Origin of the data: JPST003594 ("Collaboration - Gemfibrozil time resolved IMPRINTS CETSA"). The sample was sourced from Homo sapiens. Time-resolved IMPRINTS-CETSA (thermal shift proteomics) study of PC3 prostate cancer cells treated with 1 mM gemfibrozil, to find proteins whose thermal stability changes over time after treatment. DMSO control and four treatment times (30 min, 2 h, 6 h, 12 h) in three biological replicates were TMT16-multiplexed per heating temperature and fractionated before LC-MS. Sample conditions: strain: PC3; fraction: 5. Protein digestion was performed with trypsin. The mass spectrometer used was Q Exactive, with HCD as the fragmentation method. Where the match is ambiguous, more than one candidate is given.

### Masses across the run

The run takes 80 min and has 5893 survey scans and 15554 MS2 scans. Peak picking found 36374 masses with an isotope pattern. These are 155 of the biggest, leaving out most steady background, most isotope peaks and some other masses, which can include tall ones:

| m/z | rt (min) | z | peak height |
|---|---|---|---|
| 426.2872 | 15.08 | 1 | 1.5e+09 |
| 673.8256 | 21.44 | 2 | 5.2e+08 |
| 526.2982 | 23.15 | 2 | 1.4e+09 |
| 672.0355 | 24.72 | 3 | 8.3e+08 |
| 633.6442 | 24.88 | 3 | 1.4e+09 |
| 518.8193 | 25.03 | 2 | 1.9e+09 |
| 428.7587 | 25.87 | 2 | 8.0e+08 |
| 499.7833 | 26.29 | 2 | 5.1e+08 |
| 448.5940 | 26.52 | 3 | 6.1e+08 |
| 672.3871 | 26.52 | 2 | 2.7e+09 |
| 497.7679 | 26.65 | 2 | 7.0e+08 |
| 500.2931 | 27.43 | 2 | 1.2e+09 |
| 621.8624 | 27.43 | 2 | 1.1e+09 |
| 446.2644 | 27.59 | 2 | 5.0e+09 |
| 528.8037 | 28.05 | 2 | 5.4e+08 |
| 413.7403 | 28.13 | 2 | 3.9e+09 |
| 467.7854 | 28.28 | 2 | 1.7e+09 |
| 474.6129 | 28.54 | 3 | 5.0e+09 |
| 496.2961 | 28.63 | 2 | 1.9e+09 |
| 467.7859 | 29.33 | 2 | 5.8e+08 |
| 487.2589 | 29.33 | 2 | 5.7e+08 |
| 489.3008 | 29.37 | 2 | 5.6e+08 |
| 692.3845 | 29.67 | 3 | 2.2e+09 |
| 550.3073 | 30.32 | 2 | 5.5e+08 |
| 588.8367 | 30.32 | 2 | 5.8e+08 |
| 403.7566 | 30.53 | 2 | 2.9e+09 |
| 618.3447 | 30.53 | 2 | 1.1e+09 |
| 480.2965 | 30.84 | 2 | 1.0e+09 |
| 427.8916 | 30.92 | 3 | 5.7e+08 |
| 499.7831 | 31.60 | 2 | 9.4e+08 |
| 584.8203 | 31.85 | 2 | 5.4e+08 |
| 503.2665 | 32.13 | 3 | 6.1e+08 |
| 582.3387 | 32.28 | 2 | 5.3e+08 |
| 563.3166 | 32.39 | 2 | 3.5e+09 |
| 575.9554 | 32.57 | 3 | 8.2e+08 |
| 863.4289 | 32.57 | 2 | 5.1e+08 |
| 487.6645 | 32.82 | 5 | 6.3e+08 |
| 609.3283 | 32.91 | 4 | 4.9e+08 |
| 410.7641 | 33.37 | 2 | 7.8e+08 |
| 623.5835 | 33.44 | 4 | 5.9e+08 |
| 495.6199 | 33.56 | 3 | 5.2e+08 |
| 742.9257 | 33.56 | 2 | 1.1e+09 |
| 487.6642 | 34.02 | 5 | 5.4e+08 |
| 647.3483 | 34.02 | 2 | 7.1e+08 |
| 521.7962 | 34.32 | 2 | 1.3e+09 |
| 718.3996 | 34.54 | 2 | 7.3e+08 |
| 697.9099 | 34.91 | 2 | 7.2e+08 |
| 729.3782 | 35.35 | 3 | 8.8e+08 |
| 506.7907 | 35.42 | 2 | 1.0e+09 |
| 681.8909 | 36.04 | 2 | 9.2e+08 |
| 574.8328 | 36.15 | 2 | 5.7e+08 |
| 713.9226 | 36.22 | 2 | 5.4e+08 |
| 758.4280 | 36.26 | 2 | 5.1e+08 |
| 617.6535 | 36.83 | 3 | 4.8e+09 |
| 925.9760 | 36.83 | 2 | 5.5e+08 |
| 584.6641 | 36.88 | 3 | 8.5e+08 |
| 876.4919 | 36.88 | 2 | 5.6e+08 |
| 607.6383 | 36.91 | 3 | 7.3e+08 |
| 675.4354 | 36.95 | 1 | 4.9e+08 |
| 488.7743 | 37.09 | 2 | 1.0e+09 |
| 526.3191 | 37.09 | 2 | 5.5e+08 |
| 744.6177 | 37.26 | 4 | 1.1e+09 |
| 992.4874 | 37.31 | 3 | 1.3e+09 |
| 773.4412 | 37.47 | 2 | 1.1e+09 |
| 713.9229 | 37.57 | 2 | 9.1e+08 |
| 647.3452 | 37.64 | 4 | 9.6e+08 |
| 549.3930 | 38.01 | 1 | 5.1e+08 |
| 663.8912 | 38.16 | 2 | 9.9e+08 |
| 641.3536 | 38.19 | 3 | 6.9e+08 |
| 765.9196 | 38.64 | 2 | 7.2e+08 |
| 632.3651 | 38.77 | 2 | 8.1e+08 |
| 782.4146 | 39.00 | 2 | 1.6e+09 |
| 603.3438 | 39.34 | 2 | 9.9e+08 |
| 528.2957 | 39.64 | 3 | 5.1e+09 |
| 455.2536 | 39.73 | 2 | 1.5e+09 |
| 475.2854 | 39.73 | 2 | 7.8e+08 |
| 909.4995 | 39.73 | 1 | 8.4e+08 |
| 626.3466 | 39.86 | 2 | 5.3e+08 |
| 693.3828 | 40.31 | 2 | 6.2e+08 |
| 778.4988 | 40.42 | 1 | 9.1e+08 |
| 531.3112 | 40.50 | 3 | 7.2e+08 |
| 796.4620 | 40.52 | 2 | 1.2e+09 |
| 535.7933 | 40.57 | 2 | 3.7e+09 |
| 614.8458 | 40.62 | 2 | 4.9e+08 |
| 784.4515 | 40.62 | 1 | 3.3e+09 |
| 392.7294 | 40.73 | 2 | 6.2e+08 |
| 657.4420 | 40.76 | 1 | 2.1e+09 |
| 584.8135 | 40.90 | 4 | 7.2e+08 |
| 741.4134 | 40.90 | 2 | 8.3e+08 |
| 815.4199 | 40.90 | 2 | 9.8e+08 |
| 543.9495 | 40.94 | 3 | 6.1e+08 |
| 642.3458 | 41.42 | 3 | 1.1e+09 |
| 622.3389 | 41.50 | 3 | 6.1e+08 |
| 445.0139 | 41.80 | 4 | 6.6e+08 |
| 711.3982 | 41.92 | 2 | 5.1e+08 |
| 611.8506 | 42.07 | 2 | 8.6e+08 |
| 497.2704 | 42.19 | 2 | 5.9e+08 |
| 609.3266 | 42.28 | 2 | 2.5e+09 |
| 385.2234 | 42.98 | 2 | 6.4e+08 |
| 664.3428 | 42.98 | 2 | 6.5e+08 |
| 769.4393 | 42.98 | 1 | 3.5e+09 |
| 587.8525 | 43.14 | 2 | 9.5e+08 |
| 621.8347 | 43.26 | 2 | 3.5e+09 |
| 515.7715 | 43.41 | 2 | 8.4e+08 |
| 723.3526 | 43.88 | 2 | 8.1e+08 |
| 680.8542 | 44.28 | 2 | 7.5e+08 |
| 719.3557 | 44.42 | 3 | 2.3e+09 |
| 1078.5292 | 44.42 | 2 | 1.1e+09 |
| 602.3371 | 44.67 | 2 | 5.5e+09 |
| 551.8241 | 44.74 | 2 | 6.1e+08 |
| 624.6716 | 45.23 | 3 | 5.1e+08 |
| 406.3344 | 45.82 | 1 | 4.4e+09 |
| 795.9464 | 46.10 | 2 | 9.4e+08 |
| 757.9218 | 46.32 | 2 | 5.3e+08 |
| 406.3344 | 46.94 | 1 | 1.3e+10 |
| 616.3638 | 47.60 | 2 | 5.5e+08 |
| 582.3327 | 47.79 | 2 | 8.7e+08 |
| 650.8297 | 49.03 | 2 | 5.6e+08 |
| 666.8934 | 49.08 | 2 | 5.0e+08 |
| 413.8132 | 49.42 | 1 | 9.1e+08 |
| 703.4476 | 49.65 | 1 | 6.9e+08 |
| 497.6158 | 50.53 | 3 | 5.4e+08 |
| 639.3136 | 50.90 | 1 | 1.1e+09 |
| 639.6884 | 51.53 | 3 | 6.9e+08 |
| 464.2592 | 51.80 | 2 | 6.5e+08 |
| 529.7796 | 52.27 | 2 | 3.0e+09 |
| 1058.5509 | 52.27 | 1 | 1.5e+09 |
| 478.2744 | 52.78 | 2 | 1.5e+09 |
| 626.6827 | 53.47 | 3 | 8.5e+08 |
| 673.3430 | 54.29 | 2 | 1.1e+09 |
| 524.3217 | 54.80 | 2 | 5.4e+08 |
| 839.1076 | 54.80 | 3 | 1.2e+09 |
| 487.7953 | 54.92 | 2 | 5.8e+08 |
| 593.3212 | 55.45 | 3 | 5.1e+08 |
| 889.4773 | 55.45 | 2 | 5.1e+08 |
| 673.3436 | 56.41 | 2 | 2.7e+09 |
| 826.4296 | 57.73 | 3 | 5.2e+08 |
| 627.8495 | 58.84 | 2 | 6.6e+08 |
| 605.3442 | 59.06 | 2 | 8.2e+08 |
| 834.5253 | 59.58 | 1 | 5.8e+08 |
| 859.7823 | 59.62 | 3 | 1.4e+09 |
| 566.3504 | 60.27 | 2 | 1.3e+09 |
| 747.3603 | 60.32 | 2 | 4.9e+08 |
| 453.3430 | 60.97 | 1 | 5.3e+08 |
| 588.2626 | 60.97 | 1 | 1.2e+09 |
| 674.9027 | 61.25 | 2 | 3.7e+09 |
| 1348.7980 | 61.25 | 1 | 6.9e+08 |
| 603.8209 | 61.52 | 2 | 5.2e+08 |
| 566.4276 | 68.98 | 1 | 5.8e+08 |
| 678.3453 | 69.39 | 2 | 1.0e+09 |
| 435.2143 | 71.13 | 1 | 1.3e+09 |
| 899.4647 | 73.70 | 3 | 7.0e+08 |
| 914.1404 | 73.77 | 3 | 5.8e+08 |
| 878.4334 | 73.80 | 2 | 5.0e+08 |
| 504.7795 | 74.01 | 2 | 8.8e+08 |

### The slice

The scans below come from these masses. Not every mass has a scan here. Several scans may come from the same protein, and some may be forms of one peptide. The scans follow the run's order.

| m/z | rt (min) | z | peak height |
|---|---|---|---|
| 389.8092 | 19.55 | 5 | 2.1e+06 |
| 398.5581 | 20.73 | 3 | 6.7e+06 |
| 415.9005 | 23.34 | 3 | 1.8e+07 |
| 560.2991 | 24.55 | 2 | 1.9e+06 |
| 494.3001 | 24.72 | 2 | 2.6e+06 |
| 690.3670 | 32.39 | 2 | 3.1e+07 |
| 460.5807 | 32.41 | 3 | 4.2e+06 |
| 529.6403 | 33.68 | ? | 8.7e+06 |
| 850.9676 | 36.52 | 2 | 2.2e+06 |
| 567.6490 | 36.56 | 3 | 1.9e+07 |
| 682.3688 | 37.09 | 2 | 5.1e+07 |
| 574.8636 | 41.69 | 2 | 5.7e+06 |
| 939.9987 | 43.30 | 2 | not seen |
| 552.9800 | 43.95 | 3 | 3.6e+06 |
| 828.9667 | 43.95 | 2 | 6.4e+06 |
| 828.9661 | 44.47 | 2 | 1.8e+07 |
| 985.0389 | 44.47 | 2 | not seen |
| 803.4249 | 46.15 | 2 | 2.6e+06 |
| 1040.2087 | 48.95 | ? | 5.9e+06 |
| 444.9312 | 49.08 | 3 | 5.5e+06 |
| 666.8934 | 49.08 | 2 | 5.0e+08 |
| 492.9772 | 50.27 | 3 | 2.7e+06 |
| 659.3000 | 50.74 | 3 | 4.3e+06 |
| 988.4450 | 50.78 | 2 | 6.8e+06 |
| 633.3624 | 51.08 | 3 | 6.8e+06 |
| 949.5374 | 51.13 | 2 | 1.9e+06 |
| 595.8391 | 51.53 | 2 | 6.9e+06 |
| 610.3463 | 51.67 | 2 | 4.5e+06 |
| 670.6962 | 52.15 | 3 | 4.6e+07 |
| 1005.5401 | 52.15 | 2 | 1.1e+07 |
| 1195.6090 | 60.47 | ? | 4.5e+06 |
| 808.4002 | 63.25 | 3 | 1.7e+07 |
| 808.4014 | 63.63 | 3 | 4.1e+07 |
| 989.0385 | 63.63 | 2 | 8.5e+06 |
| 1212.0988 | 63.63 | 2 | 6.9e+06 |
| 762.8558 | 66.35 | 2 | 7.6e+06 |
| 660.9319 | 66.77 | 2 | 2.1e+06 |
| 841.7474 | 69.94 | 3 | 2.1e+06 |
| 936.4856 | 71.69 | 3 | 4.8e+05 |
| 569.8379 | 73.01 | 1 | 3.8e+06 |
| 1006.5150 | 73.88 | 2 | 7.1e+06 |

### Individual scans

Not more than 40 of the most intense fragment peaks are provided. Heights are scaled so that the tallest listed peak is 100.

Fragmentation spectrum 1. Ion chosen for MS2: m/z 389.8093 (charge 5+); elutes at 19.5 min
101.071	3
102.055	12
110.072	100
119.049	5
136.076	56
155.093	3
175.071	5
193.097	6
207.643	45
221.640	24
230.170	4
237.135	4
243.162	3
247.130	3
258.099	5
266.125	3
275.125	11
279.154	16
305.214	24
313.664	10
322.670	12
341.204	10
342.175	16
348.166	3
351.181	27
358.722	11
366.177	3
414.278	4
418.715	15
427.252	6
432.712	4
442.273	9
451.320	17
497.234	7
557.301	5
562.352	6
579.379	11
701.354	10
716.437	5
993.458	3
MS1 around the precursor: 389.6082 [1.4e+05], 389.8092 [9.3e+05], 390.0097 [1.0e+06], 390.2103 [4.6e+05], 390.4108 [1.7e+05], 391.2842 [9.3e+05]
What it could be:
* (+304.21)-HDSGYEVHHQK(+304.21) [very high]
Protein: Amyloid-beta precursor protein (APP, P05067)
Identified fragments: {"Imm-Q": 101.071, "Imm-E": 102.055, "Imm-H": 110.072, "Imm-Y": 136.076, "b1^2+": 221.640, "int VH": 237.135, "int HH-28": 247.130, "int HQ": 266.125, "int HH": 275.125, "b2^2+": 279.154, "whole tag": 305.214, "b3-18^2+": 313.664, "b3^2+": 322.670, "b4-18^2+": 342.175, "int EVH-18": 348.166, "b4^2+": 351.181, "y3^2+": 358.722, "int EVH": 366.177, "a1": 414.278, "y4^2+": 427.252, "b5^2+": 432.712, "b1": 442.273, "y1": 451.320, "b6^2+": 497.234, "b2": 557.301, "y2-17": 562.352, "y2": 579.379, "b4": 701.354, "y3": 716.437, "b6": 993.458}

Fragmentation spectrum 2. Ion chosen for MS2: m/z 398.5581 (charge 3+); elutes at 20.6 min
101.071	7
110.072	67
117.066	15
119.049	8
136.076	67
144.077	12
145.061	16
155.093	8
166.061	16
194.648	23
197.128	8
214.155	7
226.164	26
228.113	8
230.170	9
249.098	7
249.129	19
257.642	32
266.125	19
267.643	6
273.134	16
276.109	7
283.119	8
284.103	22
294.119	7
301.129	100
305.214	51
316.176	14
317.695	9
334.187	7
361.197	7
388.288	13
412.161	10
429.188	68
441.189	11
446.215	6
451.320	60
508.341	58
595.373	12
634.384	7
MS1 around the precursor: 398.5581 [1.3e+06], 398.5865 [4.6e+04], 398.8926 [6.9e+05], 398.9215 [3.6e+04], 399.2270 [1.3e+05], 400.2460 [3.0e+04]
What it could be:
* YHQIGSGK(+304.21) [high]
Protein: Heterogeneous nuclear ribonucleoprotein D-like (HNRNPDL, O14979)
Identified fragments: {"Imm-Q": 101.071, "Imm-H": 110.072, "int GS-28": 117.066, "Imm-Y": 136.076, "int GS": 145.061, "y1^2+": 226.164, "int HQ": 266.125, "a2": 273.134, "b2-18": 283.119, "b2": 301.129, "whole tag": 305.214, "y4-18^2+": 317.695, "b3-17": 412.161, "b3": 429.188, "y1": 451.320, "y2": 508.341, "y3": 595.373, "y4-18": 634.384}

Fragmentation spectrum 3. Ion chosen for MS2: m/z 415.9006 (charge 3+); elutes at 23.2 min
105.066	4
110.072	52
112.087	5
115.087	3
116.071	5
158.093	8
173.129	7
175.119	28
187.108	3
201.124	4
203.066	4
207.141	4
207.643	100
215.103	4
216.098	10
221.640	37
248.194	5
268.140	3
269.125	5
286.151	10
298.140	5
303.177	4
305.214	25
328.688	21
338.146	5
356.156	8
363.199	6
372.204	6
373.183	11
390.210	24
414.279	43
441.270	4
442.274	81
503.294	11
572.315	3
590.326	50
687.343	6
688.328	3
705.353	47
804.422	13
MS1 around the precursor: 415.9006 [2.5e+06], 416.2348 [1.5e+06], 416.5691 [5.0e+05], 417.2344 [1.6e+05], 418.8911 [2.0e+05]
What it could be:
* (+304.21)-HVDSLSQR [very high]
Protein: Septin-9 (SEPTIN9, Q9UHD8)
Identified fragments: {"Imm-H": 110.072, "Imm-R-17": 112.087, "y1-17": 158.093, "int SL-28": 173.129, "y1": 175.119, "int VD-28": 187.108, "int SL": 201.124, "int DS": 203.066, "int VD": 215.103, "int SQ": 216.098, "b1^2+": 221.640, "y2-17": 286.151, "y2": 303.177, "whole tag": 305.214, "b3^2+": 328.688, "b4-18^2+": 363.199, "b4^2+": 372.204, "y3-17": 373.183, "y3": 390.210, "a1": 414.279, "b1": 442.274, "y4": 503.294, "y5-18": 572.315, "y5": 590.326, "y6-18": 687.343, "y6-17": 688.328, "y6": 705.353, "y7": 804.422}

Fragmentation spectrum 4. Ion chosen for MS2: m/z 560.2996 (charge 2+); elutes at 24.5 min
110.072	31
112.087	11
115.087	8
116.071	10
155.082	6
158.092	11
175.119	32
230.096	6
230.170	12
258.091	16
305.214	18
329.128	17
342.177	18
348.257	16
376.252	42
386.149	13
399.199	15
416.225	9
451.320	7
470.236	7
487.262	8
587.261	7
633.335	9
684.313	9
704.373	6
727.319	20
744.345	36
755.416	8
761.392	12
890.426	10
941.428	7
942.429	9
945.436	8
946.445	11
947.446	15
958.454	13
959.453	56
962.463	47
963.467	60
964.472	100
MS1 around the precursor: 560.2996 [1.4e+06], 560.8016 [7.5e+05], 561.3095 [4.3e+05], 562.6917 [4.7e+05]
What it could be:
* (+304.21)-APC(+57.02)AGPSR [very high]
Protein: Multiple myeloma tumor-associated protein 2 (MMTAG2, Q9BU76)
Identified fragments: {"Imm-R-17": 112.087, "y1-17": 158.092, "y1": 175.119, "whole tag": 305.214, "int PC(+57.02)A": 329.128, "y3-17": 342.177, "a1": 348.257, "b1": 376.252, "int PC(+57.02)AG": 386.149, "y4-17": 399.199, "y4": 416.225, "y5-17": 470.236, "y5": 487.262, "b3": 633.335, "b4": 704.373, "y7-17": 727.319, "y7": 744.345, "b5": 761.392}

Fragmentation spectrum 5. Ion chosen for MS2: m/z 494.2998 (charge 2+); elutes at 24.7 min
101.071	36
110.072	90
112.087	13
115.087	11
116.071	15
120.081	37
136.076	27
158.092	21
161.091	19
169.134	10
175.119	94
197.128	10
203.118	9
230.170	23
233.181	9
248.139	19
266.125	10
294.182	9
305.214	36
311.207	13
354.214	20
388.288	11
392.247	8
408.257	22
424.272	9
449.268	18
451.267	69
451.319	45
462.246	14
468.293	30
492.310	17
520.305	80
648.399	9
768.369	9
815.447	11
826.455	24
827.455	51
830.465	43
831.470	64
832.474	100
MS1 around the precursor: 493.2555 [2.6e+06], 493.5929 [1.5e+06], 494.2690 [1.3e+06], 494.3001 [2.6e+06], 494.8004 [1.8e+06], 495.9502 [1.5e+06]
What it could be:
* (+304.21)-SGAPPVR [high]
Protein: Nucleoporin NUP35 (NUP35, Q8NFH5)
Identified fragments: {"Imm-R-17": 112.087, "y1-17": 158.092, "y1": 175.119, "int PPV": 294.182, "whole tag": 305.214, "y3-17": 354.214, "b1": 392.247, "b2": 449.268, "y4-17": 451.267, "y4": 468.293, "a3": 492.310, "b3": 520.305}

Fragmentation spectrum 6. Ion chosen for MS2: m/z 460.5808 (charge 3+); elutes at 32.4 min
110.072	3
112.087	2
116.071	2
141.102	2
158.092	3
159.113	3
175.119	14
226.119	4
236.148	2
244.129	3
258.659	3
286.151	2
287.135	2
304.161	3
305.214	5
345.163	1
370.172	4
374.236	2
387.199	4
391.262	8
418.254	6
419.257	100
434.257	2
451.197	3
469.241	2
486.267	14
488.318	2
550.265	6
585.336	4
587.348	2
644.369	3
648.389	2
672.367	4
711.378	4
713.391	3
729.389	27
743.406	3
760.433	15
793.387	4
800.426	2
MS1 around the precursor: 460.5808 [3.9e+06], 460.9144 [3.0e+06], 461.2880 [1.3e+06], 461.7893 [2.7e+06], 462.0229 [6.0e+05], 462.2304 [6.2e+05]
What it could be:
* (+304.21)-NPAGSVVM(+15.99)ER [very high]
Protein: Pyridoxal kinase (PDXK, O00764)
Identified fragments: {"Imm-R-17": 112.087, "y1-17": 158.092, "y1": 175.119, "int PAG": 226.119, "int GSV": 244.129, "y2-18": 286.151, "y2-17": 287.135, "y2": 304.161, "whole tag": 305.214, "y3-64": 387.199, "a1": 391.262, "b1": 419.257, "y3": 451.197, "y4-64": 486.267, "a2": 488.318, "y4": 550.265, "y5-64": 585.336, "b3": 587.348, "b4": 644.369, "y6-64": 672.367, "b5-18": 713.391, "y7-64": 729.389, "y7": 793.387, "y8-64": 800.426}

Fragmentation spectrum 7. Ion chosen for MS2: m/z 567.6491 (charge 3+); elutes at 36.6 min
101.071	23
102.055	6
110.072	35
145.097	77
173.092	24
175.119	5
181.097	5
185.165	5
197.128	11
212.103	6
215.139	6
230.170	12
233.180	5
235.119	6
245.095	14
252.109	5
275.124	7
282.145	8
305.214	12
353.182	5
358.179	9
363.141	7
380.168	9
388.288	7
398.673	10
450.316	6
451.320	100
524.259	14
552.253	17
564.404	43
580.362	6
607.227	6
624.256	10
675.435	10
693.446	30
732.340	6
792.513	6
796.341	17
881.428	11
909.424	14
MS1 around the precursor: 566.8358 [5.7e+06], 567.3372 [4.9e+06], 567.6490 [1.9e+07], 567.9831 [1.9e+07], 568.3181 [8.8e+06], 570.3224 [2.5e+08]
What it could be:
* TAQNHPM(+15.99)LVELK(+304.21) [very high]
Protein: U6 snRNA-associated Sm-like protein LSm4 (LSM4, Q9Y4Z0)
Identified fragments: {"Imm-Q": 101.071, "Imm-E": 102.055, "Imm-H": 110.072, "a2": 145.097, "b2": 173.092, "int HP": 235.119, "int PM(+15.99)": 245.095, "int NH": 252.109, "whole tag": 305.214, "int PM(+15.99)L": 358.179, "int QNH": 380.168, "b7^2+": 398.673, "y1": 451.320, "a5": 524.259, "b5": 552.253, "y2": 564.404, "y3-18": 675.435, "y3": 693.446, "b7-64": 732.340, "y4": 792.513, "b7": 796.341, "a8": 881.428, "b8": 909.424}

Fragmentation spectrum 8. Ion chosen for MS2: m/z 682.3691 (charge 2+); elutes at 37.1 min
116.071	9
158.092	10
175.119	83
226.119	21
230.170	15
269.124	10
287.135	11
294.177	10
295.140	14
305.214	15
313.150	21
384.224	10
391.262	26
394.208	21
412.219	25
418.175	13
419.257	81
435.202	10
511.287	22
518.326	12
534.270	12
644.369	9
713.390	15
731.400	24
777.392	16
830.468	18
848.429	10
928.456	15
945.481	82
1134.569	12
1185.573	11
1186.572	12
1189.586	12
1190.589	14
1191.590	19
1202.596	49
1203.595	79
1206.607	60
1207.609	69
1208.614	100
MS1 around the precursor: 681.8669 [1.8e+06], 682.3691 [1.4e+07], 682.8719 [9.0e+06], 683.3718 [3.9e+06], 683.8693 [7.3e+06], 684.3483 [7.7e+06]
Relative to scan 6, the neutral mass is about 16.00 Da lighter. Recurring here: that scan's b1, b4 and y1. Shifted by that mass: scan 6's y3 to 435.202, y4 to 534.270, y7 to 777.392.
What it could be:
* (+304.21)-NPAGSVVMER [very high]
Protein: Pyridoxal kinase (PDXK, O00764)
Identified fragments: {"y1-17": 158.092, "y1": 175.119, "int PAG": 226.119, "y2-17": 287.135, "whole tag": 305.214, "int PAGS": 313.150, "a1": 391.262, "int PAGSV": 412.219, "y3-17": 418.175, "b1": 419.257, "y3": 435.202, "int PAGSVV": 511.287, "y4": 534.270, "b4": 644.369, "b5-18": 713.390, "b5": 731.400, "y7": 777.392, "b6": 830.468, "y8": 848.429, "y9-17": 928.456, "y9": 945.481}

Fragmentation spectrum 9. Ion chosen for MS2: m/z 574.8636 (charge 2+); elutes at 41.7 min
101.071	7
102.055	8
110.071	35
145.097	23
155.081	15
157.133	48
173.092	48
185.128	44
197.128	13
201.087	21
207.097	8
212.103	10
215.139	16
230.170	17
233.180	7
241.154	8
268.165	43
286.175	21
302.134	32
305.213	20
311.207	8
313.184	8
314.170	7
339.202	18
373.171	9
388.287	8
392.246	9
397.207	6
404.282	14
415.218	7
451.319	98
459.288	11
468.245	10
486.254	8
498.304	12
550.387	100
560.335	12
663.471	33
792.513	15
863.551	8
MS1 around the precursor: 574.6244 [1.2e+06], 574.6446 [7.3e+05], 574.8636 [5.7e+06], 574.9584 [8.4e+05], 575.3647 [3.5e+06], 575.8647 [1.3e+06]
What it could be:
* ALTAEIVK(+304.21) [very high]
Protein: Lon protease homolog, mitochondrial (LONP1, P36776)
Identified fragments: {"Imm-E": 102.055, "int TA-28": 145.097, "int TA-18": 155.081, "a2": 157.133, "int TA": 173.092, "b2": 185.128, "int LT-18": 197.128, "int AE": 201.087, "int LT": 215.139, "b3-18": 268.165, "b3": 286.175, "int TAE": 302.134, "whole tag": 305.213, "int AEI": 314.170, "b4-18": 339.202, "int LTAE": 415.218, "y1": 451.319, "b5-18": 468.245, "b5": 486.254, "y2": 550.387, "y3": 663.471, "y4": 792.513, "y5": 863.551}

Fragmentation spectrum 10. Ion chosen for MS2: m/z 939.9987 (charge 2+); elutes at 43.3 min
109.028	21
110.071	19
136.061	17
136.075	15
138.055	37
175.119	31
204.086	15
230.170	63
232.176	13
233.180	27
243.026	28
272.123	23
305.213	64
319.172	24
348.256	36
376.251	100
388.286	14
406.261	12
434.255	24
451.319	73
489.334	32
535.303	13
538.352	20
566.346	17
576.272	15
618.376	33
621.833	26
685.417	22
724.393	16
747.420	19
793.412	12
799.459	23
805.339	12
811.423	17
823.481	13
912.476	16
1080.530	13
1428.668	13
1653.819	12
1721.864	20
What it could be:
* (+304.21)-ETFSSAEGTVDK(+304.21) [high]
Protein: Transcriptional regulator ATRX (ATRX, P46100)
Identified fragments: {"whole tag": 305.213, "a1": 406.261, "b1": 434.255, "y1": 451.319, "b2": 535.303, "y2": 566.346, "y5": 823.481, "b11": 1428.668}

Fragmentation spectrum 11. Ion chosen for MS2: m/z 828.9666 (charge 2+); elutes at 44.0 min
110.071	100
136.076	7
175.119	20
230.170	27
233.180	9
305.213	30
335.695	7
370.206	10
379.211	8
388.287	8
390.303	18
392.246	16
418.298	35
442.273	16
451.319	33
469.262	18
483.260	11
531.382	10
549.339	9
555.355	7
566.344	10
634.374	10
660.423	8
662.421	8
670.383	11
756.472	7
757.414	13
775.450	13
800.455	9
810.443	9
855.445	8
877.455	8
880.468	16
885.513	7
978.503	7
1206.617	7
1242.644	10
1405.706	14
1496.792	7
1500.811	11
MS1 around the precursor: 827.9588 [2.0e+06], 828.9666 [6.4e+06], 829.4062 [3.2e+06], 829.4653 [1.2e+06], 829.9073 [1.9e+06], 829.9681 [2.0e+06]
What it could be:
* (+304.21)-SLENETLN(+0.98)K(+304.21) [very high]
Protein: Eukaryotic translation initiation factor 4B (EIF4B, P23588)
Identified fragments: {"whole tag": 305.213, "b1": 392.246, "y1": 451.319, "y2": 566.344, "b3": 634.374, "b5": 877.455, "b6": 978.503, "b8": 1206.617}

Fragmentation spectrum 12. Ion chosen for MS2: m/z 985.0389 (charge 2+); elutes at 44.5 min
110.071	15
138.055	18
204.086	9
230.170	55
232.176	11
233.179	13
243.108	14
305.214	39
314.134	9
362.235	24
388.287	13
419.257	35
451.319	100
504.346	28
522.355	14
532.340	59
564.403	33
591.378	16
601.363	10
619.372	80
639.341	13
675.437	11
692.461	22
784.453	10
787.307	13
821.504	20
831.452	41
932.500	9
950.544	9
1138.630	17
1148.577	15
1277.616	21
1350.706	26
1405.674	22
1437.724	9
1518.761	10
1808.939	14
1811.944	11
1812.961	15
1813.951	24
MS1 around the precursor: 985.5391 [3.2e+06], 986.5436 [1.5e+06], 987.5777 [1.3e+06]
What it could be:
* (+304.21)-GGLSPDTSEEQIK(+304.21) [very high]
Protein: Heterogeneous nuclear ribonucleoprotein D-like (HNRNPDL, O14979)
Identified fragments: {"whole tag": 305.214, "int PDT": 314.134, "b1": 362.235, "b2": 419.257, "y1": 451.319, "a3": 504.346, "b3": 532.340, "y2": 564.403, "a4": 591.378, "b4-18": 601.363, "b4": 619.372, "y3-17": 675.437, "y3": 692.461, "y4": 821.504, "b6": 831.452, "b7": 932.500, "y5": 950.544, "y7": 1138.630, "b9": 1148.577, "b10": 1277.616, "y9": 1350.706, "b11": 1405.674, "b12": 1518.761}

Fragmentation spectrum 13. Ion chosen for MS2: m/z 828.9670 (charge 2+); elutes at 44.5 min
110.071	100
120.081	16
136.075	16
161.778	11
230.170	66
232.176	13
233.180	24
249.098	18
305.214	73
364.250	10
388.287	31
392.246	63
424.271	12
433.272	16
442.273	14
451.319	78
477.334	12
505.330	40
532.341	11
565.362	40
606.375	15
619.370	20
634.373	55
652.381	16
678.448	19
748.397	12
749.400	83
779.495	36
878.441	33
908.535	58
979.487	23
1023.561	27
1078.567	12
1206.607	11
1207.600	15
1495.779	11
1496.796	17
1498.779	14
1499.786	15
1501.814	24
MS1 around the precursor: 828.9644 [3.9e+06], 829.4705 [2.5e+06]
The same precursor as scan 11. A modification may sit on another residue here, which would move the fragments between the two sites. Shared peaks include that scan's b1, b3, b8 and y1.
What it could be:
* (+304.21)-SLEN(+0.98)ETLNK(+304.21) [very high]
Protein: Eukaryotic translation initiation factor 4B (EIF4B, P23588)
Identified fragments: {"whole tag": 305.214, "a1": 364.250, "b1": 392.246, "y1": 451.319, "a2": 477.334, "b2": 505.330, "y2": 565.362, "a3": 606.375, "b3": 634.373, "y3": 678.448, "b4": 749.400, "y4": 779.495, "b5": 878.441, "y5": 908.535, "b6": 979.487, "y6": 1023.561, "b8": 1206.607, "b8 M+1": 1207.600}

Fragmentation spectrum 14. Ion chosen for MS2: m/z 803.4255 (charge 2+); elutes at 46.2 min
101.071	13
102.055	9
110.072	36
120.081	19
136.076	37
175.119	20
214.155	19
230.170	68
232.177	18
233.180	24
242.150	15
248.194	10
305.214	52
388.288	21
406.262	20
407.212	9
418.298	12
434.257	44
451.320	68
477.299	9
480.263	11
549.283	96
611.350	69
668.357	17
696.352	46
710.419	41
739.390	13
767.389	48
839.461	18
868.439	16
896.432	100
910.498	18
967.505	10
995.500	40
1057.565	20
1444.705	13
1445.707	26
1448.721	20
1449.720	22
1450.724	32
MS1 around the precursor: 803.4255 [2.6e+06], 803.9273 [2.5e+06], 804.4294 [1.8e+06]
What it could be:
* (+304.21)-EDFAEVC(+57.02)K(+304.21) [very high]
Protein: Multiple myeloma tumor-associated protein 2 (MMTAG2, Q9BU76)
Identified fragments: {"Imm-E": 102.055, "Imm-F": 120.081, "whole tag": 305.214, "a1": 406.262, "b1": 434.257, "y1": 451.320, "b2": 549.283, "y2": 611.350, "a3": 668.357, "b3": 696.352, "y3": 710.419, "a4": 739.390, "b4": 767.389, "y4": 839.461, "a5": 868.439, "b5": 896.432, "y5": 910.498, "a6": 967.505, "b6": 995.500, "y6": 1057.565}

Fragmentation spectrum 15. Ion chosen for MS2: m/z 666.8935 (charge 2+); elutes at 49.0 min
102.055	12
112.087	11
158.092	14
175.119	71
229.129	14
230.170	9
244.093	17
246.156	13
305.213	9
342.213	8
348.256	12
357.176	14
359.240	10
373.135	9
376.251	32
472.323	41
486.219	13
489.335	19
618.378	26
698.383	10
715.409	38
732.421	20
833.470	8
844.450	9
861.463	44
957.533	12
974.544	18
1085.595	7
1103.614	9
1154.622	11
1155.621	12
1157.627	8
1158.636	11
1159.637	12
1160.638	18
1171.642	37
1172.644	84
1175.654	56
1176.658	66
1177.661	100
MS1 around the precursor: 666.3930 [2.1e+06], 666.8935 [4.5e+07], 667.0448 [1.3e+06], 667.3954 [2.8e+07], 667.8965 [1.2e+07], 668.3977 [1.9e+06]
What it could be:
* (+304.21)-AIENELLAR [very high]
Protein: Glutathione synthetase (GSS, P48637)
Identified fragments: {"Imm-E": 102.055, "Imm-R-17": 112.087, "y1-17": 158.092, "y1": 175.119, "y2-17": 229.129, "int EN": 244.093, "y2": 246.156, "whole tag": 305.213, "y3-17": 342.213, "a1": 348.256, "int IEN": 357.176, "y3": 359.240, "int ENE": 373.135, "b1": 376.251, "y4": 472.323, "int IENE": 486.219, "b2": 489.335, "b3": 618.378, "y6-17": 698.383, "y6": 715.409, "b4": 732.421, "a5": 833.470, "y7": 844.450, "b5": 861.463, "y8": 957.533, "b6": 974.544}

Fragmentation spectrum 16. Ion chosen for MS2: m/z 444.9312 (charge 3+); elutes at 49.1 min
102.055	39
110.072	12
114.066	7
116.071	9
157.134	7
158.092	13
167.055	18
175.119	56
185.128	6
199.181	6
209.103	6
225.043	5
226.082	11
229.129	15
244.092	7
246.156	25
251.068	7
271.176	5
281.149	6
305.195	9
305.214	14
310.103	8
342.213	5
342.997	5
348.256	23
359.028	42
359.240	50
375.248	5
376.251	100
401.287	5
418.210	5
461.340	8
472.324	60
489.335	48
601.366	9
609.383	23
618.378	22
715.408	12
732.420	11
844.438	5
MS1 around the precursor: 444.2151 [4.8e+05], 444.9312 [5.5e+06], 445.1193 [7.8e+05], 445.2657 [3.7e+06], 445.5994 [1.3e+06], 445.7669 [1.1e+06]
The same neutral mass as scan 15, in a different charge state and at about the same time. Recurring here: scan 15's b2, b3, b4, y1, y2, y3, y4 and y6.
What it could be:
* (+304.21)-AIENELLAR [very high]
Protein: Glutathione synthetase (GSS, P48637)
Identified fragments: {"Imm-E": 102.055, "int LA-28": 157.134, "y1-17": 158.092, "y1": 175.119, "int LA": 185.128, "int EN-18": 226.082, "y2-17": 229.129, "int EN": 244.092, "y2": 246.156, "whole tag": 305.214, "y3-17": 342.213, "a1": 348.256, "y3": 359.240, "b1": 376.251, "a2": 461.340, "y4": 472.324, "b2": 489.335, "y5": 601.366, "b3": 618.378, "y6": 715.408, "b4": 732.420}

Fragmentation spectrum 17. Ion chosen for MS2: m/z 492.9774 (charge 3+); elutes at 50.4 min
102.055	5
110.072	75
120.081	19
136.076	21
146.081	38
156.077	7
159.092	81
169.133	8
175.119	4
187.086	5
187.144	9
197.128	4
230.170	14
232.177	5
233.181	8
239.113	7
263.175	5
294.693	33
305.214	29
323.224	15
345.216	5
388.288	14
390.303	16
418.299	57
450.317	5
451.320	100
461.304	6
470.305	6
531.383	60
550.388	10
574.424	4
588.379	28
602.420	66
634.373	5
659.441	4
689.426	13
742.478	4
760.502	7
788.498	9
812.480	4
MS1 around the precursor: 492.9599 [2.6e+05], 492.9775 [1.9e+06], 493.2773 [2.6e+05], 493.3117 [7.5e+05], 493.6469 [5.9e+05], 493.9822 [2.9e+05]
What it could be:
* (+304.21)-LLAWTHK(+304.21) [very high]
Protein: Pyridoxal kinase (PDXK, O00764)
Identified fragments: {"Imm-H": 110.072, "Imm-W": 159.092, "int TH": 239.113, "y2^2+": 294.693, "whole tag": 305.214, "y3^2+": 345.216, "a1": 390.303, "b1": 418.299, "y1": 451.320, "b2": 531.383, "a3": 574.424, "y2": 588.379, "b3": 602.420, "y3": 689.426, "a4": 760.502, "b4": 788.498}

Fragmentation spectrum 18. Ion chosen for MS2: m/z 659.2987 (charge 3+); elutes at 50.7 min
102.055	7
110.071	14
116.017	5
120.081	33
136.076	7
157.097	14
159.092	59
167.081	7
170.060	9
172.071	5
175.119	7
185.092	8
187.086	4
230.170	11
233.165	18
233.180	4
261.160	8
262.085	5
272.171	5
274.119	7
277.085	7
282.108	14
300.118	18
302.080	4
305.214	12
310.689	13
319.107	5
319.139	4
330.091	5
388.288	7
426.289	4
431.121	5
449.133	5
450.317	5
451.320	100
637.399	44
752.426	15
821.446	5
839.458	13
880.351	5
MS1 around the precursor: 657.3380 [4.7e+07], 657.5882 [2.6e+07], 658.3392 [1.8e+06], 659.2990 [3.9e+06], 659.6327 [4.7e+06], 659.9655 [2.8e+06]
What it could be:
* LFGNM(+15.99)EGDC(+57.02)PSDWK(+304.21) [high]
Protein: Transferrin receptor protein 1 (TFRC, P02786)
Identified fragments: {"Imm-E": 102.055, "Imm-F": 120.081, "int PS-28": 157.097, "Imm-W": 159.092, "int PS-18": 167.081, "int GN": 172.071, "int PS": 185.092, "a2": 233.165, "b2": 261.160, "int NM(+15.99)": 262.085, "int M(+15.99)E": 277.085, "int PSD-18": 282.108, "int PSD": 300.118, "whole tag": 305.214, "y2-17^2+": 310.689, "int GNM(+15.99)": 319.107, "int FGN": 319.139, "int M(+15.99)EGD": 449.133, "y1": 451.320, "y2": 637.399, "y3": 752.426, "y4-18": 821.446, "y4": 839.458, "b8": 880.351}

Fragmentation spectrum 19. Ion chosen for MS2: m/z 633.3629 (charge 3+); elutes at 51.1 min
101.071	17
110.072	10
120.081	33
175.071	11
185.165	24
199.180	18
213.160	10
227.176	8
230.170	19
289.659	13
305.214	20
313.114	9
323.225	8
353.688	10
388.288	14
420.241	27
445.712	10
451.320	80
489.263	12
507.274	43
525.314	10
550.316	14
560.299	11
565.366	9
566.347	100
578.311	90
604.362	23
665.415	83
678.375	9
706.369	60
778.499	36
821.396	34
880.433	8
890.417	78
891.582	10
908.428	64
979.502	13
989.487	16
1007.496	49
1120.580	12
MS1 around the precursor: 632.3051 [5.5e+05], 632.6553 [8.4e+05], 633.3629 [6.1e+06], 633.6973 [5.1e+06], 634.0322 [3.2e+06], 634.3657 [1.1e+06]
What it could be:
* (+304.21)-DSAQN(+0.98)SVIIVDK(+304.21) [very high]
Protein: Transferrin receptor protein 1 (TFRC, P02786)
Identified fragments: {"Imm-Q": 101.071, "int VI-28": 185.165, "int II-28": 199.180, "int VI": 213.160, "int II": 227.176, "whole tag": 305.214, "b1": 420.241, "y1": 451.320, "b2-18": 489.263, "b2": 507.274, "a3": 550.316, "b3-18": 560.299, "y2": 566.347, "b3": 578.311, "y3": 665.415, "a4": 678.375, "b4": 706.369, "y4": 778.499, "b5": 821.396, "a6": 880.433, "b6-18": 890.417, "y5": 891.582, "b6": 908.428, "a7": 979.502, "b7-18": 989.487, "b7": 1007.496, "b8": 1120.580}

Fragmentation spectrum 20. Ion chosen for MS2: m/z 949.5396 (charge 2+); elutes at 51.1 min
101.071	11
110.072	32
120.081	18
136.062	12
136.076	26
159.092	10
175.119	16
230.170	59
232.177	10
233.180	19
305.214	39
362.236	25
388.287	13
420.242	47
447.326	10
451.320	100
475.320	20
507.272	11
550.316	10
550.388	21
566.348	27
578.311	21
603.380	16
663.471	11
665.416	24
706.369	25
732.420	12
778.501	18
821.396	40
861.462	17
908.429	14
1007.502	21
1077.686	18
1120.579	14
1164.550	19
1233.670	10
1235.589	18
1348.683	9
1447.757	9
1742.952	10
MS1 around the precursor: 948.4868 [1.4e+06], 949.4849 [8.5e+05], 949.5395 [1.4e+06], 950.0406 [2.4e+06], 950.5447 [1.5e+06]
Same neutral mass as scan 19, at another charge and at about the same time. Recurring here: that scan's b5, b6, b7, b8, y1, y2, y3 and y4.
What it could be:
* (+304.21)-DSAQN(+0.98)SVIIVDK(+304.21) [very high]
Protein: Transferrin receptor protein 1 (TFRC, P02786)
Identified fragments: {"Imm-Q": 101.071, "whole tag": 305.214, "b1": 420.242, "y1": 451.320, "b2": 507.272, "a3": 550.316, "y2": 566.348, "b3": 578.311, "y3": 665.416, "b4": 706.369, "y4": 778.501, "b5": 821.396, "b6": 908.429, "b7": 1007.502, "y7": 1077.686, "b8": 1120.579, "b9": 1233.670, "b11": 1447.757}

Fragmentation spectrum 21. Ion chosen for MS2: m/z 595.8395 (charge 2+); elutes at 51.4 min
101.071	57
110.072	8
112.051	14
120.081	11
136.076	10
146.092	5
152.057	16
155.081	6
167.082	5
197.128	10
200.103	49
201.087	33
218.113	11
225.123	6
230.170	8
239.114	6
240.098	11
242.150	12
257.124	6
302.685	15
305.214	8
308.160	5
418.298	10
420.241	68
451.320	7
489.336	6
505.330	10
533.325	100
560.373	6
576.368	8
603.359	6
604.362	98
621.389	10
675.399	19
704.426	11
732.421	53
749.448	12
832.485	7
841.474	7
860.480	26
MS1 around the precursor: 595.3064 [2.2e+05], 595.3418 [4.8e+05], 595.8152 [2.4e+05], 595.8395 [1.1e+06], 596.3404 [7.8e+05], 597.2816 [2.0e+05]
What it could be:
* (+304.21)-DIAQQLQA [very high]
Protein: Perilipin-3 (PLIN3, O60664)
Identified fragments: {"Imm-Q": 101.071, "y2-18": 200.103, "y2-17": 201.087, "y2": 218.113, "int QL": 242.150, "int QQ": 257.124, "whole tag": 305.214, "b1": 420.241, "a2": 505.330, "b2": 533.325, "a3": 576.368, "b3": 604.362, "a4": 704.426, "b4": 732.421, "a5": 832.485, "b5": 860.480}

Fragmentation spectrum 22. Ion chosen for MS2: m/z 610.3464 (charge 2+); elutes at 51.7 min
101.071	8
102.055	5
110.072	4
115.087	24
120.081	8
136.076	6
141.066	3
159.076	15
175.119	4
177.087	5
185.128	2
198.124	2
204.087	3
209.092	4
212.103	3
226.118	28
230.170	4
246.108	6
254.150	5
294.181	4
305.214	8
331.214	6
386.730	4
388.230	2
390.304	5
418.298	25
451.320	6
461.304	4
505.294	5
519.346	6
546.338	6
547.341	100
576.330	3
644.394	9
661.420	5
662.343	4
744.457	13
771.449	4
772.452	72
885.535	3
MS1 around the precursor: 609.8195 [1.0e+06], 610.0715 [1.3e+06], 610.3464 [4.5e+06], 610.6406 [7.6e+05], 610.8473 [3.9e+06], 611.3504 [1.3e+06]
What it could be:
* (+304.21)-LEPQIASAS [very high]
Protein: Perilipin-3 (PLIN3, O60664)
Identified fragments: {"Imm-Q": 101.071, "Imm-E": 102.055, "y2-18": 159.076, "y2": 177.087, "int IA": 185.128, "int PQ-28": 198.124, "int PQ": 226.118, "y3-18": 246.108, "whole tag": 305.214, "a1": 390.304, "b1": 418.298, "a2": 519.346, "b2": 547.341, "b3": 644.394, "a4": 744.457, "b4": 772.452, "b5": 885.535}

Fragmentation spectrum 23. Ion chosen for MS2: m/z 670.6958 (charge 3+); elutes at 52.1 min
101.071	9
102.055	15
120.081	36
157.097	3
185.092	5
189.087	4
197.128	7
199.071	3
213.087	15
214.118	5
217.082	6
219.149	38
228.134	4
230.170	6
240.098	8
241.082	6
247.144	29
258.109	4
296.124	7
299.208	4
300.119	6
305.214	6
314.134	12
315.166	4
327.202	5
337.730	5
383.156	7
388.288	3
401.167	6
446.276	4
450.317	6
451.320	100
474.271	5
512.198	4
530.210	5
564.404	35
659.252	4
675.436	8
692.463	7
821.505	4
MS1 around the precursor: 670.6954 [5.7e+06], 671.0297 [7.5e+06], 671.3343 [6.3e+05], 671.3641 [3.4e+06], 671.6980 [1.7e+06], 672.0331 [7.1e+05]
Relative to scan 12, the neutral mass is about 41.00 Da heavier. The peaks in common include scan 12's y1, y2, y3 and y4.
What it could be:
* VFVGGLSPDTSEEQIK(+304.21) [high]
Protein: Heterogeneous nuclear ribonucleoprotein D-like (HNRNPDL, O14979)
Identified fragments: {"Imm-Q": 101.071, "Imm-E": 102.055, "Imm-F": 120.081, "int VG": 157.097, "int SP": 185.092, "int TS": 189.087, "int DT-18": 199.071, "int PD": 213.087, "int VGG": 214.118, "int DT": 217.082, "a2": 219.149, "int GGL": 228.134, "int EQ-18": 240.098, "b2": 247.144, "int EQ": 258.109, "int PDT-18": 296.124, "int SPD": 300.119, "whole tag": 305.214, "int PDT": 314.134, "int GGLS": 315.166, "int VGGL": 327.202, "int SPDT": 401.167, "y1": 451.320, "int PDTSE": 530.210, "y2": 564.404, "int PDTSEE": 659.252, "y3-17": 675.436, "y3": 692.463, "y4": 821.505}

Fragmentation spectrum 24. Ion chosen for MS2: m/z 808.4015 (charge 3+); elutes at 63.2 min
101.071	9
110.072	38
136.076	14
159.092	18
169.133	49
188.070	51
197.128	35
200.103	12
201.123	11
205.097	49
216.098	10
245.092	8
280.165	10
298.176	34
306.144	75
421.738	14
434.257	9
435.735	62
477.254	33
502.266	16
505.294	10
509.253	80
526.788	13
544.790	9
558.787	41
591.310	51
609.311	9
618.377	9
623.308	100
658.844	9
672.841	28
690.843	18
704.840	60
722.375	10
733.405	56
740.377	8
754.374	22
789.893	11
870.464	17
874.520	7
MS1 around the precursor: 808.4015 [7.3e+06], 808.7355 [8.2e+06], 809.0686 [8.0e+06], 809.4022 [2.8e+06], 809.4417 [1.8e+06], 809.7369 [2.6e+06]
What it could be:
* (+304.21)-EALDHM(+15.99)VEYVAQNTPVTW [very high]
Protein: Perilipin-3 (PLIN3, O60664)
Identified fragments: {"Imm-Q": 101.071, "Imm-H": 110.072, "Imm-Y": 136.076, "Imm-W": 159.092, "int PV-28": 169.133, "int PV": 197.128, "int AQ": 200.103, "int VT": 201.123, "y1": 205.097, "int NT": 216.098, "int TPV-18": 280.165, "int TPV": 298.176, "y2": 306.144, "b1": 434.257, "b5^2+": 435.735, "y4": 502.266, "b2": 505.294, "b6^2+": 509.253, "b7^2+": 558.787, "b3": 618.377, "b8^2+": 623.308, "b9^2+": 704.840, "b4": 733.405, "b10^2+": 754.374, "b11^2+": 789.893, "b5": 870.464}

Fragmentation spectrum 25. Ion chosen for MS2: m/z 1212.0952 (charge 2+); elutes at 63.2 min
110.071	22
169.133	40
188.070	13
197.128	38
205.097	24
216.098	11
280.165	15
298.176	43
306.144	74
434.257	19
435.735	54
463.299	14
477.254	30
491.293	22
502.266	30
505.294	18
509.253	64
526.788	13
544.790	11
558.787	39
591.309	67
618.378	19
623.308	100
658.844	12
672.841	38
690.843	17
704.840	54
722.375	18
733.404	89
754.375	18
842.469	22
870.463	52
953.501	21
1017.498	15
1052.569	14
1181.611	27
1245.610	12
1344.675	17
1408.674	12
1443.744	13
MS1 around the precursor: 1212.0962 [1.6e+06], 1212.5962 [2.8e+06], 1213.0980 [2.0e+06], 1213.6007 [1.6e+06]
The same neutral mass as scan 24, at another charge and at about the same time. The peaks in common include that scan's b3, b4, b5, b9^2+, b10^2+, y1, y2 and y4.
What it could be:
* (+304.21)-EALDHM(+15.99)VEYVAQNTPVTW [very high]
Protein: Perilipin-3 (PLIN3, O60664)
Identified fragments: {"Imm-H": 110.071, "y1": 205.097, "int TPV-18": 280.165, "int TPV": 298.176, "y2": 306.144, "b1": 434.257, "y4": 502.266, "b2": 505.294, "b3": 618.378, "b9^2+": 704.840, "b4": 733.404, "b10^2+": 754.375, "a5": 842.469, "b5": 870.463, "b6-64": 953.501, "b6": 1017.498, "b7-64": 1052.569, "b8-64": 1181.611, "b8": 1245.610, "b9-64": 1344.675, "b9": 1408.674, "b10-64": 1443.744}

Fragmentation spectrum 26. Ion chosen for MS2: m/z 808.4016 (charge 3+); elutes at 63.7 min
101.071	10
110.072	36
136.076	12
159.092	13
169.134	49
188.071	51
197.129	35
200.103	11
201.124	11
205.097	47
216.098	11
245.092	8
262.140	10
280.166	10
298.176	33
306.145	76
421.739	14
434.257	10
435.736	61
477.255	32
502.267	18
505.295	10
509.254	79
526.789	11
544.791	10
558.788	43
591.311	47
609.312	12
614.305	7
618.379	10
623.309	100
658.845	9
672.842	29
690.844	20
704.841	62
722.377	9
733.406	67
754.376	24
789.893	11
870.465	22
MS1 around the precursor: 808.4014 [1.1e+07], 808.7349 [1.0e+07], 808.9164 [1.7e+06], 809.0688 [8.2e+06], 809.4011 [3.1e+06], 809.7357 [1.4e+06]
Same precursor as scan 24. The peaks in common include that scan's b7^2+, b8^2+, b9^2+, b10^2+, b11^2+, y1, y2 and y4.
What it could be:
* (+304.21)-EALDHM(+15.99)VEYVAQNTPVTW [very high]
Protein: Perilipin-3 (PLIN3, O60664)
Identified fragments: {"Imm-Q": 101.071, "Imm-H": 110.072, "Imm-Y": 136.076, "Imm-W": 159.092, "int PV-28": 169.134, "int PV": 197.129, "int AQ": 200.103, "int VT": 201.124, "y1": 205.097, "int NT": 216.098, "int TPV-18": 280.166, "int TPV": 298.176, "y2": 306.145, "b1": 434.257, "b5^2+": 435.736, "y4": 502.267, "b2": 505.295, "b6^2+": 509.254, "b7^2+": 558.788, "b8-18^2+": 614.305, "b3": 618.379, "b8^2+": 623.309, "b9^2+": 704.841, "b4": 733.406, "b10^2+": 754.376, "b11^2+": 789.893, "b5": 870.465}

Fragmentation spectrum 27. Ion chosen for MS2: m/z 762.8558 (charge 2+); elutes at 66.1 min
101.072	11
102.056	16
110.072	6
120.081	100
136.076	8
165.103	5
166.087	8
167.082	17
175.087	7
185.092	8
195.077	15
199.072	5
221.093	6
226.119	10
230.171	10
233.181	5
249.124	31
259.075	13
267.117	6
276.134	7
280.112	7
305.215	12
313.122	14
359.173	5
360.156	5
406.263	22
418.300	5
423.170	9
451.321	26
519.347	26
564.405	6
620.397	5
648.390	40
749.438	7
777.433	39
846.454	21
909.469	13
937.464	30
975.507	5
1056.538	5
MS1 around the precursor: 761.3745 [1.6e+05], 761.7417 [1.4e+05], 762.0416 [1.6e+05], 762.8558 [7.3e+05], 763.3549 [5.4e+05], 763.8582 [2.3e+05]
What it could be:
* (+304.21)-TLEEC(+57.02)FQM(+15.99)F [very high]
Protein: N6-Methyl-AMP deaminase (MAPDA, Q6DHV7)
Identified fragments: {"Imm-Q": 101.072, "Imm-E": 102.056, "Imm-F": 120.081, "y1": 166.087, "y2-64": 249.124, "int FQ": 276.134, "whole tag": 305.215, "y2": 313.122, "b1": 406.263, "y3-18": 423.170, "b2": 519.347, "a3": 620.397, "b3": 648.390, "a4": 749.438, "b4": 777.433, "a5": 909.469, "b5": 937.464}

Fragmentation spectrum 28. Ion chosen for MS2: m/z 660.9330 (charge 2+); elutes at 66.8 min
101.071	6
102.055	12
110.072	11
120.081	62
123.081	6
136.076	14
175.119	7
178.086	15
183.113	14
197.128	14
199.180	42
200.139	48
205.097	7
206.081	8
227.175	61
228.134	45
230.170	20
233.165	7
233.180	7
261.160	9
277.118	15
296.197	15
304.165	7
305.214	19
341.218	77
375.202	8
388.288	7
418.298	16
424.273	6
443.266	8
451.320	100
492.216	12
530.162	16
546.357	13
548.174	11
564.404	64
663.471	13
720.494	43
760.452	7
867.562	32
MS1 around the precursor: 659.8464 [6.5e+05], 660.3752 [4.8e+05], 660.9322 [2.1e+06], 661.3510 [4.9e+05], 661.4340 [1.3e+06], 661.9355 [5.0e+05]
What it could be:
* ILNIFGVIK(+304.21) [very high]
Protein: Transferrin receptor protein 1 (TFRC, P02786)
Identified fragments: {"Imm-F": 120.081, "a2": 199.180, "int LN-28": 200.139, "int FG": 205.097, "b2": 227.175, "int LN": 228.134, "int IF-28": 233.165, "int IF": 261.160, "int FGV": 304.165, "whole tag": 305.214, "b3": 341.218, "int NIF": 375.202, "y1": 451.320, "y2": 564.404, "y3": 663.471, "y4": 720.494, "y5": 867.562}

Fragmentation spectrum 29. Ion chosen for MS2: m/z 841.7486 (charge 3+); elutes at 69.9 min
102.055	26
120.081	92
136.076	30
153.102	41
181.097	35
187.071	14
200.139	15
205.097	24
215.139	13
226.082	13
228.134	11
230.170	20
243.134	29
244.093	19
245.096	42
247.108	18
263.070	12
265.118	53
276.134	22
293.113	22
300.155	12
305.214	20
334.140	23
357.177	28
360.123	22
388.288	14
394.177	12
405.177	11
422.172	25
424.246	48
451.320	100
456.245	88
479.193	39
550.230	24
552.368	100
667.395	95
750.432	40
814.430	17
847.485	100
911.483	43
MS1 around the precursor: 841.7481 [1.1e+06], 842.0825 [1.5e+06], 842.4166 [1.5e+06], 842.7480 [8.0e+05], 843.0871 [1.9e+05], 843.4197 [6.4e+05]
What it could be:
* EYFGAFGEIENIELPM(+15.99)DTK(+304.21) [high]
Protein: Heterogeneous nuclear ribonucleoprotein D-like (HNRNPDL, O14979)
Identified fragments: {"a1": 102.055, "Imm-F": 120.081, "Imm-Y": 136.076, "int GE": 187.071, "int NI-28": 200.139, "int FG": 205.097, "int EI-28": 215.139, "int EN-18": 226.082, "int NI": 228.134, "int EI": 243.134, "int EN": 244.093, "int PM(+15.99)": 245.096, "int M(+15.99)D": 263.070, "a2": 265.118, "int FGA": 276.134, "b2": 293.113, "int GEI": 300.155, "whole tag": 305.214, "int FGE": 334.140, "int IEN": 357.177, "int PM(+15.99)D": 360.123, "int AFGE": 405.177, "b3-18": 422.172, "y5-64^2+": 424.246, "y1": 451.320, "y5^2+": 456.245, "b4-18": 479.193, "b5-18": 550.230, "y2": 552.368, "y3": 667.395, "y4-64": 750.432, "y4": 814.430, "y5-64": 847.485, "y5": 911.483}

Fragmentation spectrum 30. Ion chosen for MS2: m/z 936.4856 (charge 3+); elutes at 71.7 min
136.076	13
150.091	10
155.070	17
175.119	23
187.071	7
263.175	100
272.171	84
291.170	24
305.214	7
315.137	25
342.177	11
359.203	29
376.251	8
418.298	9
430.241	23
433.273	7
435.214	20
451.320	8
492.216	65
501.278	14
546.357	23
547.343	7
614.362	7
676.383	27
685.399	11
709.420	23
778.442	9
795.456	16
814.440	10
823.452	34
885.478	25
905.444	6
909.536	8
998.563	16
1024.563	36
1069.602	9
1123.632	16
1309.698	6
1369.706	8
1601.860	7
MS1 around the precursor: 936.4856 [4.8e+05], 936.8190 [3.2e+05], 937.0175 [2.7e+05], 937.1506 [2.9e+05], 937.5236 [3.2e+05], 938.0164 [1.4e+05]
What it could be:
* (+304.21)-AGLYSLDVGEEGDQAIAEALAAPSR [very high]
Protein: Glutathione synthetase (GSS, P48637)
Identified fragments: {"Imm-Y": 136.076, "y1": 175.119, "int GE": 187.071, "whole tag": 305.214, "y3-17": 342.177, "y3": 359.203, "b1": 376.251, "y4": 430.241, "b2": 433.273, "y5": 501.278, "b3": 546.357, "y6": 614.362, "y7": 685.399, "b4": 709.420, "b5-18": 778.442, "y8": 814.440, "y9": 885.478, "b6": 909.536, "y10": 998.563, "b7": 1024.563, "y11": 1069.602, "b8": 1123.632, "b10": 1309.698, "y14": 1369.706}

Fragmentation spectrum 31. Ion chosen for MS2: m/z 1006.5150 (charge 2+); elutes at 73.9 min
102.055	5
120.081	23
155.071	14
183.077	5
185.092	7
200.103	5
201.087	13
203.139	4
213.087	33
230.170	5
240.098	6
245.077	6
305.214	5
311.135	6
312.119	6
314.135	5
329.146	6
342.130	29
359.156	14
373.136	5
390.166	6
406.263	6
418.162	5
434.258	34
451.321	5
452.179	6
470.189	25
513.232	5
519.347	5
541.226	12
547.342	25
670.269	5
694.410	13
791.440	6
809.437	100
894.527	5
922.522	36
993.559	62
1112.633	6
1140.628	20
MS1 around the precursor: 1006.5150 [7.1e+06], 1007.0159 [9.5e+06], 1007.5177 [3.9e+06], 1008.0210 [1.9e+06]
What it could be:
* (+304.21)-EIFDIAFPDEQAEAL [very high]
Protein: Lon protease homolog, mitochondrial (LONP1, P36776)
Identified fragments: {"Imm-E": 102.055, "Imm-F": 120.081, "int AE-18": 183.077, "int PD-28": 185.092, "int QA": 200.103, "int AE": 201.087, "y2": 203.139, "int PD": 213.087, "int DE": 245.077, "whole tag": 305.214, "int EQA-18": 311.135, "int EQA": 329.146, "int PDE": 342.130, "int DEQ": 373.136, "a1": 406.263, "b1": 434.258, "int PDEQ": 470.189, "a2": 519.347, "int PDEQA": 541.226, "b2": 547.342, "int PDEQAE": 670.269, "b3": 694.410, "b4": 809.437, "a5": 894.527, "b5": 922.522, "b6": 993.559, "a7": 1112.633, "b7": 1140.628}

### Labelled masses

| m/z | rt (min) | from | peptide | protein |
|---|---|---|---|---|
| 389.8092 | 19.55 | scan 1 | (+304.21)-HDSGYEVHHQK(+304.21) | APP |
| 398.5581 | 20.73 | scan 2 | YHQIGSGK(+304.21) | HNRNPDL |
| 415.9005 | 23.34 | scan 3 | (+304.21)-HVDSLSQR | SEPTIN9 |
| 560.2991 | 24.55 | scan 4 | (+304.21)-APC(+57.02)AGPSR | MMTAG2 |
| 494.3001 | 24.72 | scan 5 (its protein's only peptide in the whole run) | (+304.21)-SGAPPVR | NUP35 (rests on one peptide) |
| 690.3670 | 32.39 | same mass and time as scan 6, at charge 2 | (+304.21)-NPAGSVVM(+15.99)ER | PDXK |
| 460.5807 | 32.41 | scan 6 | (+304.21)-NPAGSVVM(+15.99)ER | PDXK |
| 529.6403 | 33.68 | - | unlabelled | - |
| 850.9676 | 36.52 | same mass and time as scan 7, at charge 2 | TAQNHPM(+15.99)LVELK(+304.21) | LSM4 |
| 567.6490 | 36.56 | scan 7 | TAQNHPM(+15.99)LVELK(+304.21) | LSM4 |
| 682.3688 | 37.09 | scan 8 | (+304.21)-NPAGSVVMER | PDXK |
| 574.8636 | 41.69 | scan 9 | ALTAEIVK(+304.21) | LONP1 |
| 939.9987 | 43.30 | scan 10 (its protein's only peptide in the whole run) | (+304.21)-ETFSSAEGTVDK(+304.21) | ATRX (rests on one peptide) |
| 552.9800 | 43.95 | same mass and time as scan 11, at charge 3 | (+304.21)-SLENETLN(+0.98)K(+304.21) | EIF4B |
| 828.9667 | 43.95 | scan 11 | (+304.21)-SLENETLN(+0.98)K(+304.21) | EIF4B |
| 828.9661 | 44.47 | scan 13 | (+304.21)-SLEN(+0.98)ETLNK(+304.21) | EIF4B |
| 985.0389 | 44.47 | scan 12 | (+304.21)-GGLSPDTSEEQIK(+304.21) | HNRNPDL |
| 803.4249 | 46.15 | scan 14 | (+304.21)-EDFAEVC(+57.02)K(+304.21) | MMTAG2 |
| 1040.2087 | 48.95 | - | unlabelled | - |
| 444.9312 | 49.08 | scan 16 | (+304.21)-AIENELLAR | GSS |
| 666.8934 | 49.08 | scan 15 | (+304.21)-AIENELLAR | GSS |
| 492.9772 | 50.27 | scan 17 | (+304.21)-LLAWTHK(+304.21) | PDXK |
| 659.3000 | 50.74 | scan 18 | LFGNM(+15.99)EGDC(+57.02)PSDWK(+304.21) | TFRC |
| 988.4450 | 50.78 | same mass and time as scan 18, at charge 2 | LFGNM(+15.99)EGDC(+57.02)PSDWK(+304.21) | TFRC |
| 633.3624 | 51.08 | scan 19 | (+304.21)-DSAQN(+0.98)SVIIVDK(+304.21) | TFRC |
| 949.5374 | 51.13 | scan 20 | (+304.21)-DSAQN(+0.98)SVIIVDK(+304.21) | TFRC |
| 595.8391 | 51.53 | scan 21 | (+304.21)-DIAQQLQA | PLIN3 |
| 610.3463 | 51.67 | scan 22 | (+304.21)-LEPQIASAS | PLIN3 |
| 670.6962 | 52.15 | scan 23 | VFVGGLSPDTSEEQIK(+304.21) | HNRNPDL |
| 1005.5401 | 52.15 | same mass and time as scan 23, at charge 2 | VFVGGLSPDTSEEQIK(+304.21) | HNRNPDL |
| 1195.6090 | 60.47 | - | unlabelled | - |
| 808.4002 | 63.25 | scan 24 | (+304.21)-EALDHM(+15.99)VEYVAQNTPVTW | PLIN3 |
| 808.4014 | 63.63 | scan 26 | (+304.21)-EALDHM(+15.99)VEYVAQNTPVTW | PLIN3 |
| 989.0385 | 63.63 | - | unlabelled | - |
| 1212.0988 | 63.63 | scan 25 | (+304.21)-EALDHM(+15.99)VEYVAQNTPVTW | PLIN3 |
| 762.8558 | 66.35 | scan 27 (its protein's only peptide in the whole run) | (+304.21)-TLEEC(+57.02)FQM(+15.99)F | MAPDA (rests on one peptide) |
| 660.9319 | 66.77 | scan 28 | ILNIFGVIK(+304.21) | TFRC |
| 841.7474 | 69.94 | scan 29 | EYFGAFGEIENIELPM(+15.99)DTK(+304.21) | HNRNPDL |
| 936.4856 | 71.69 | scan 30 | (+304.21)-AGLYSLDVGEEGDQAIAEALAAPSR | GSS |
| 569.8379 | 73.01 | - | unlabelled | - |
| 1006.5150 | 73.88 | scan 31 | (+304.21)-EIFDIAFPDEQAEAL | LONP1 |

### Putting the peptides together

- Scans 2, 12, 23 and 29: 4 peptides of Heterogeneous nuclear ribonucleoprotein D-like (HNRNPDL, O14979). These scans cover residues 235-269 and 295-302 of its 420 residues.
- Scans 4 and 14: 2 peptides of Multiple myeloma tumor-associated protein 2 (MMTAG2, Q9BU76). These scans cover residues 56-63 and 97-104 of its 263 residues.
- Scans 6, 8 and 17: 2 peptides of Pyridoxal kinase (PDXK, O00764). These scans cover residues 209-218 and 241-247 of its 312 residues.
- Scans 9 and 31: 2 peptides of Lon protease homolog, mitochondrial (LONP1, P36776). These scans cover residues 291-298 and 941-955 of its 959 residues.
- Scans 15, 16 and 30: 2 peptides of Glutathione synthetase (GSS, P48637). These scans cover residues 222-230 and 336-360 of its 474 residues.
- Scans 18, 19, 20 and 28: 3 peptides of Transferrin receptor protein 1 (TFRC, P02786). These scans cover residues 194-205, 345-358 and 386-394 of its 760 residues.
- Scans 21, 22, 24, 25 and 26: 3 peptides of Perilipin-3 (PLIN3, O60664). These scans cover residues 85-93, 332-339 and 399-416 of its 434 residues.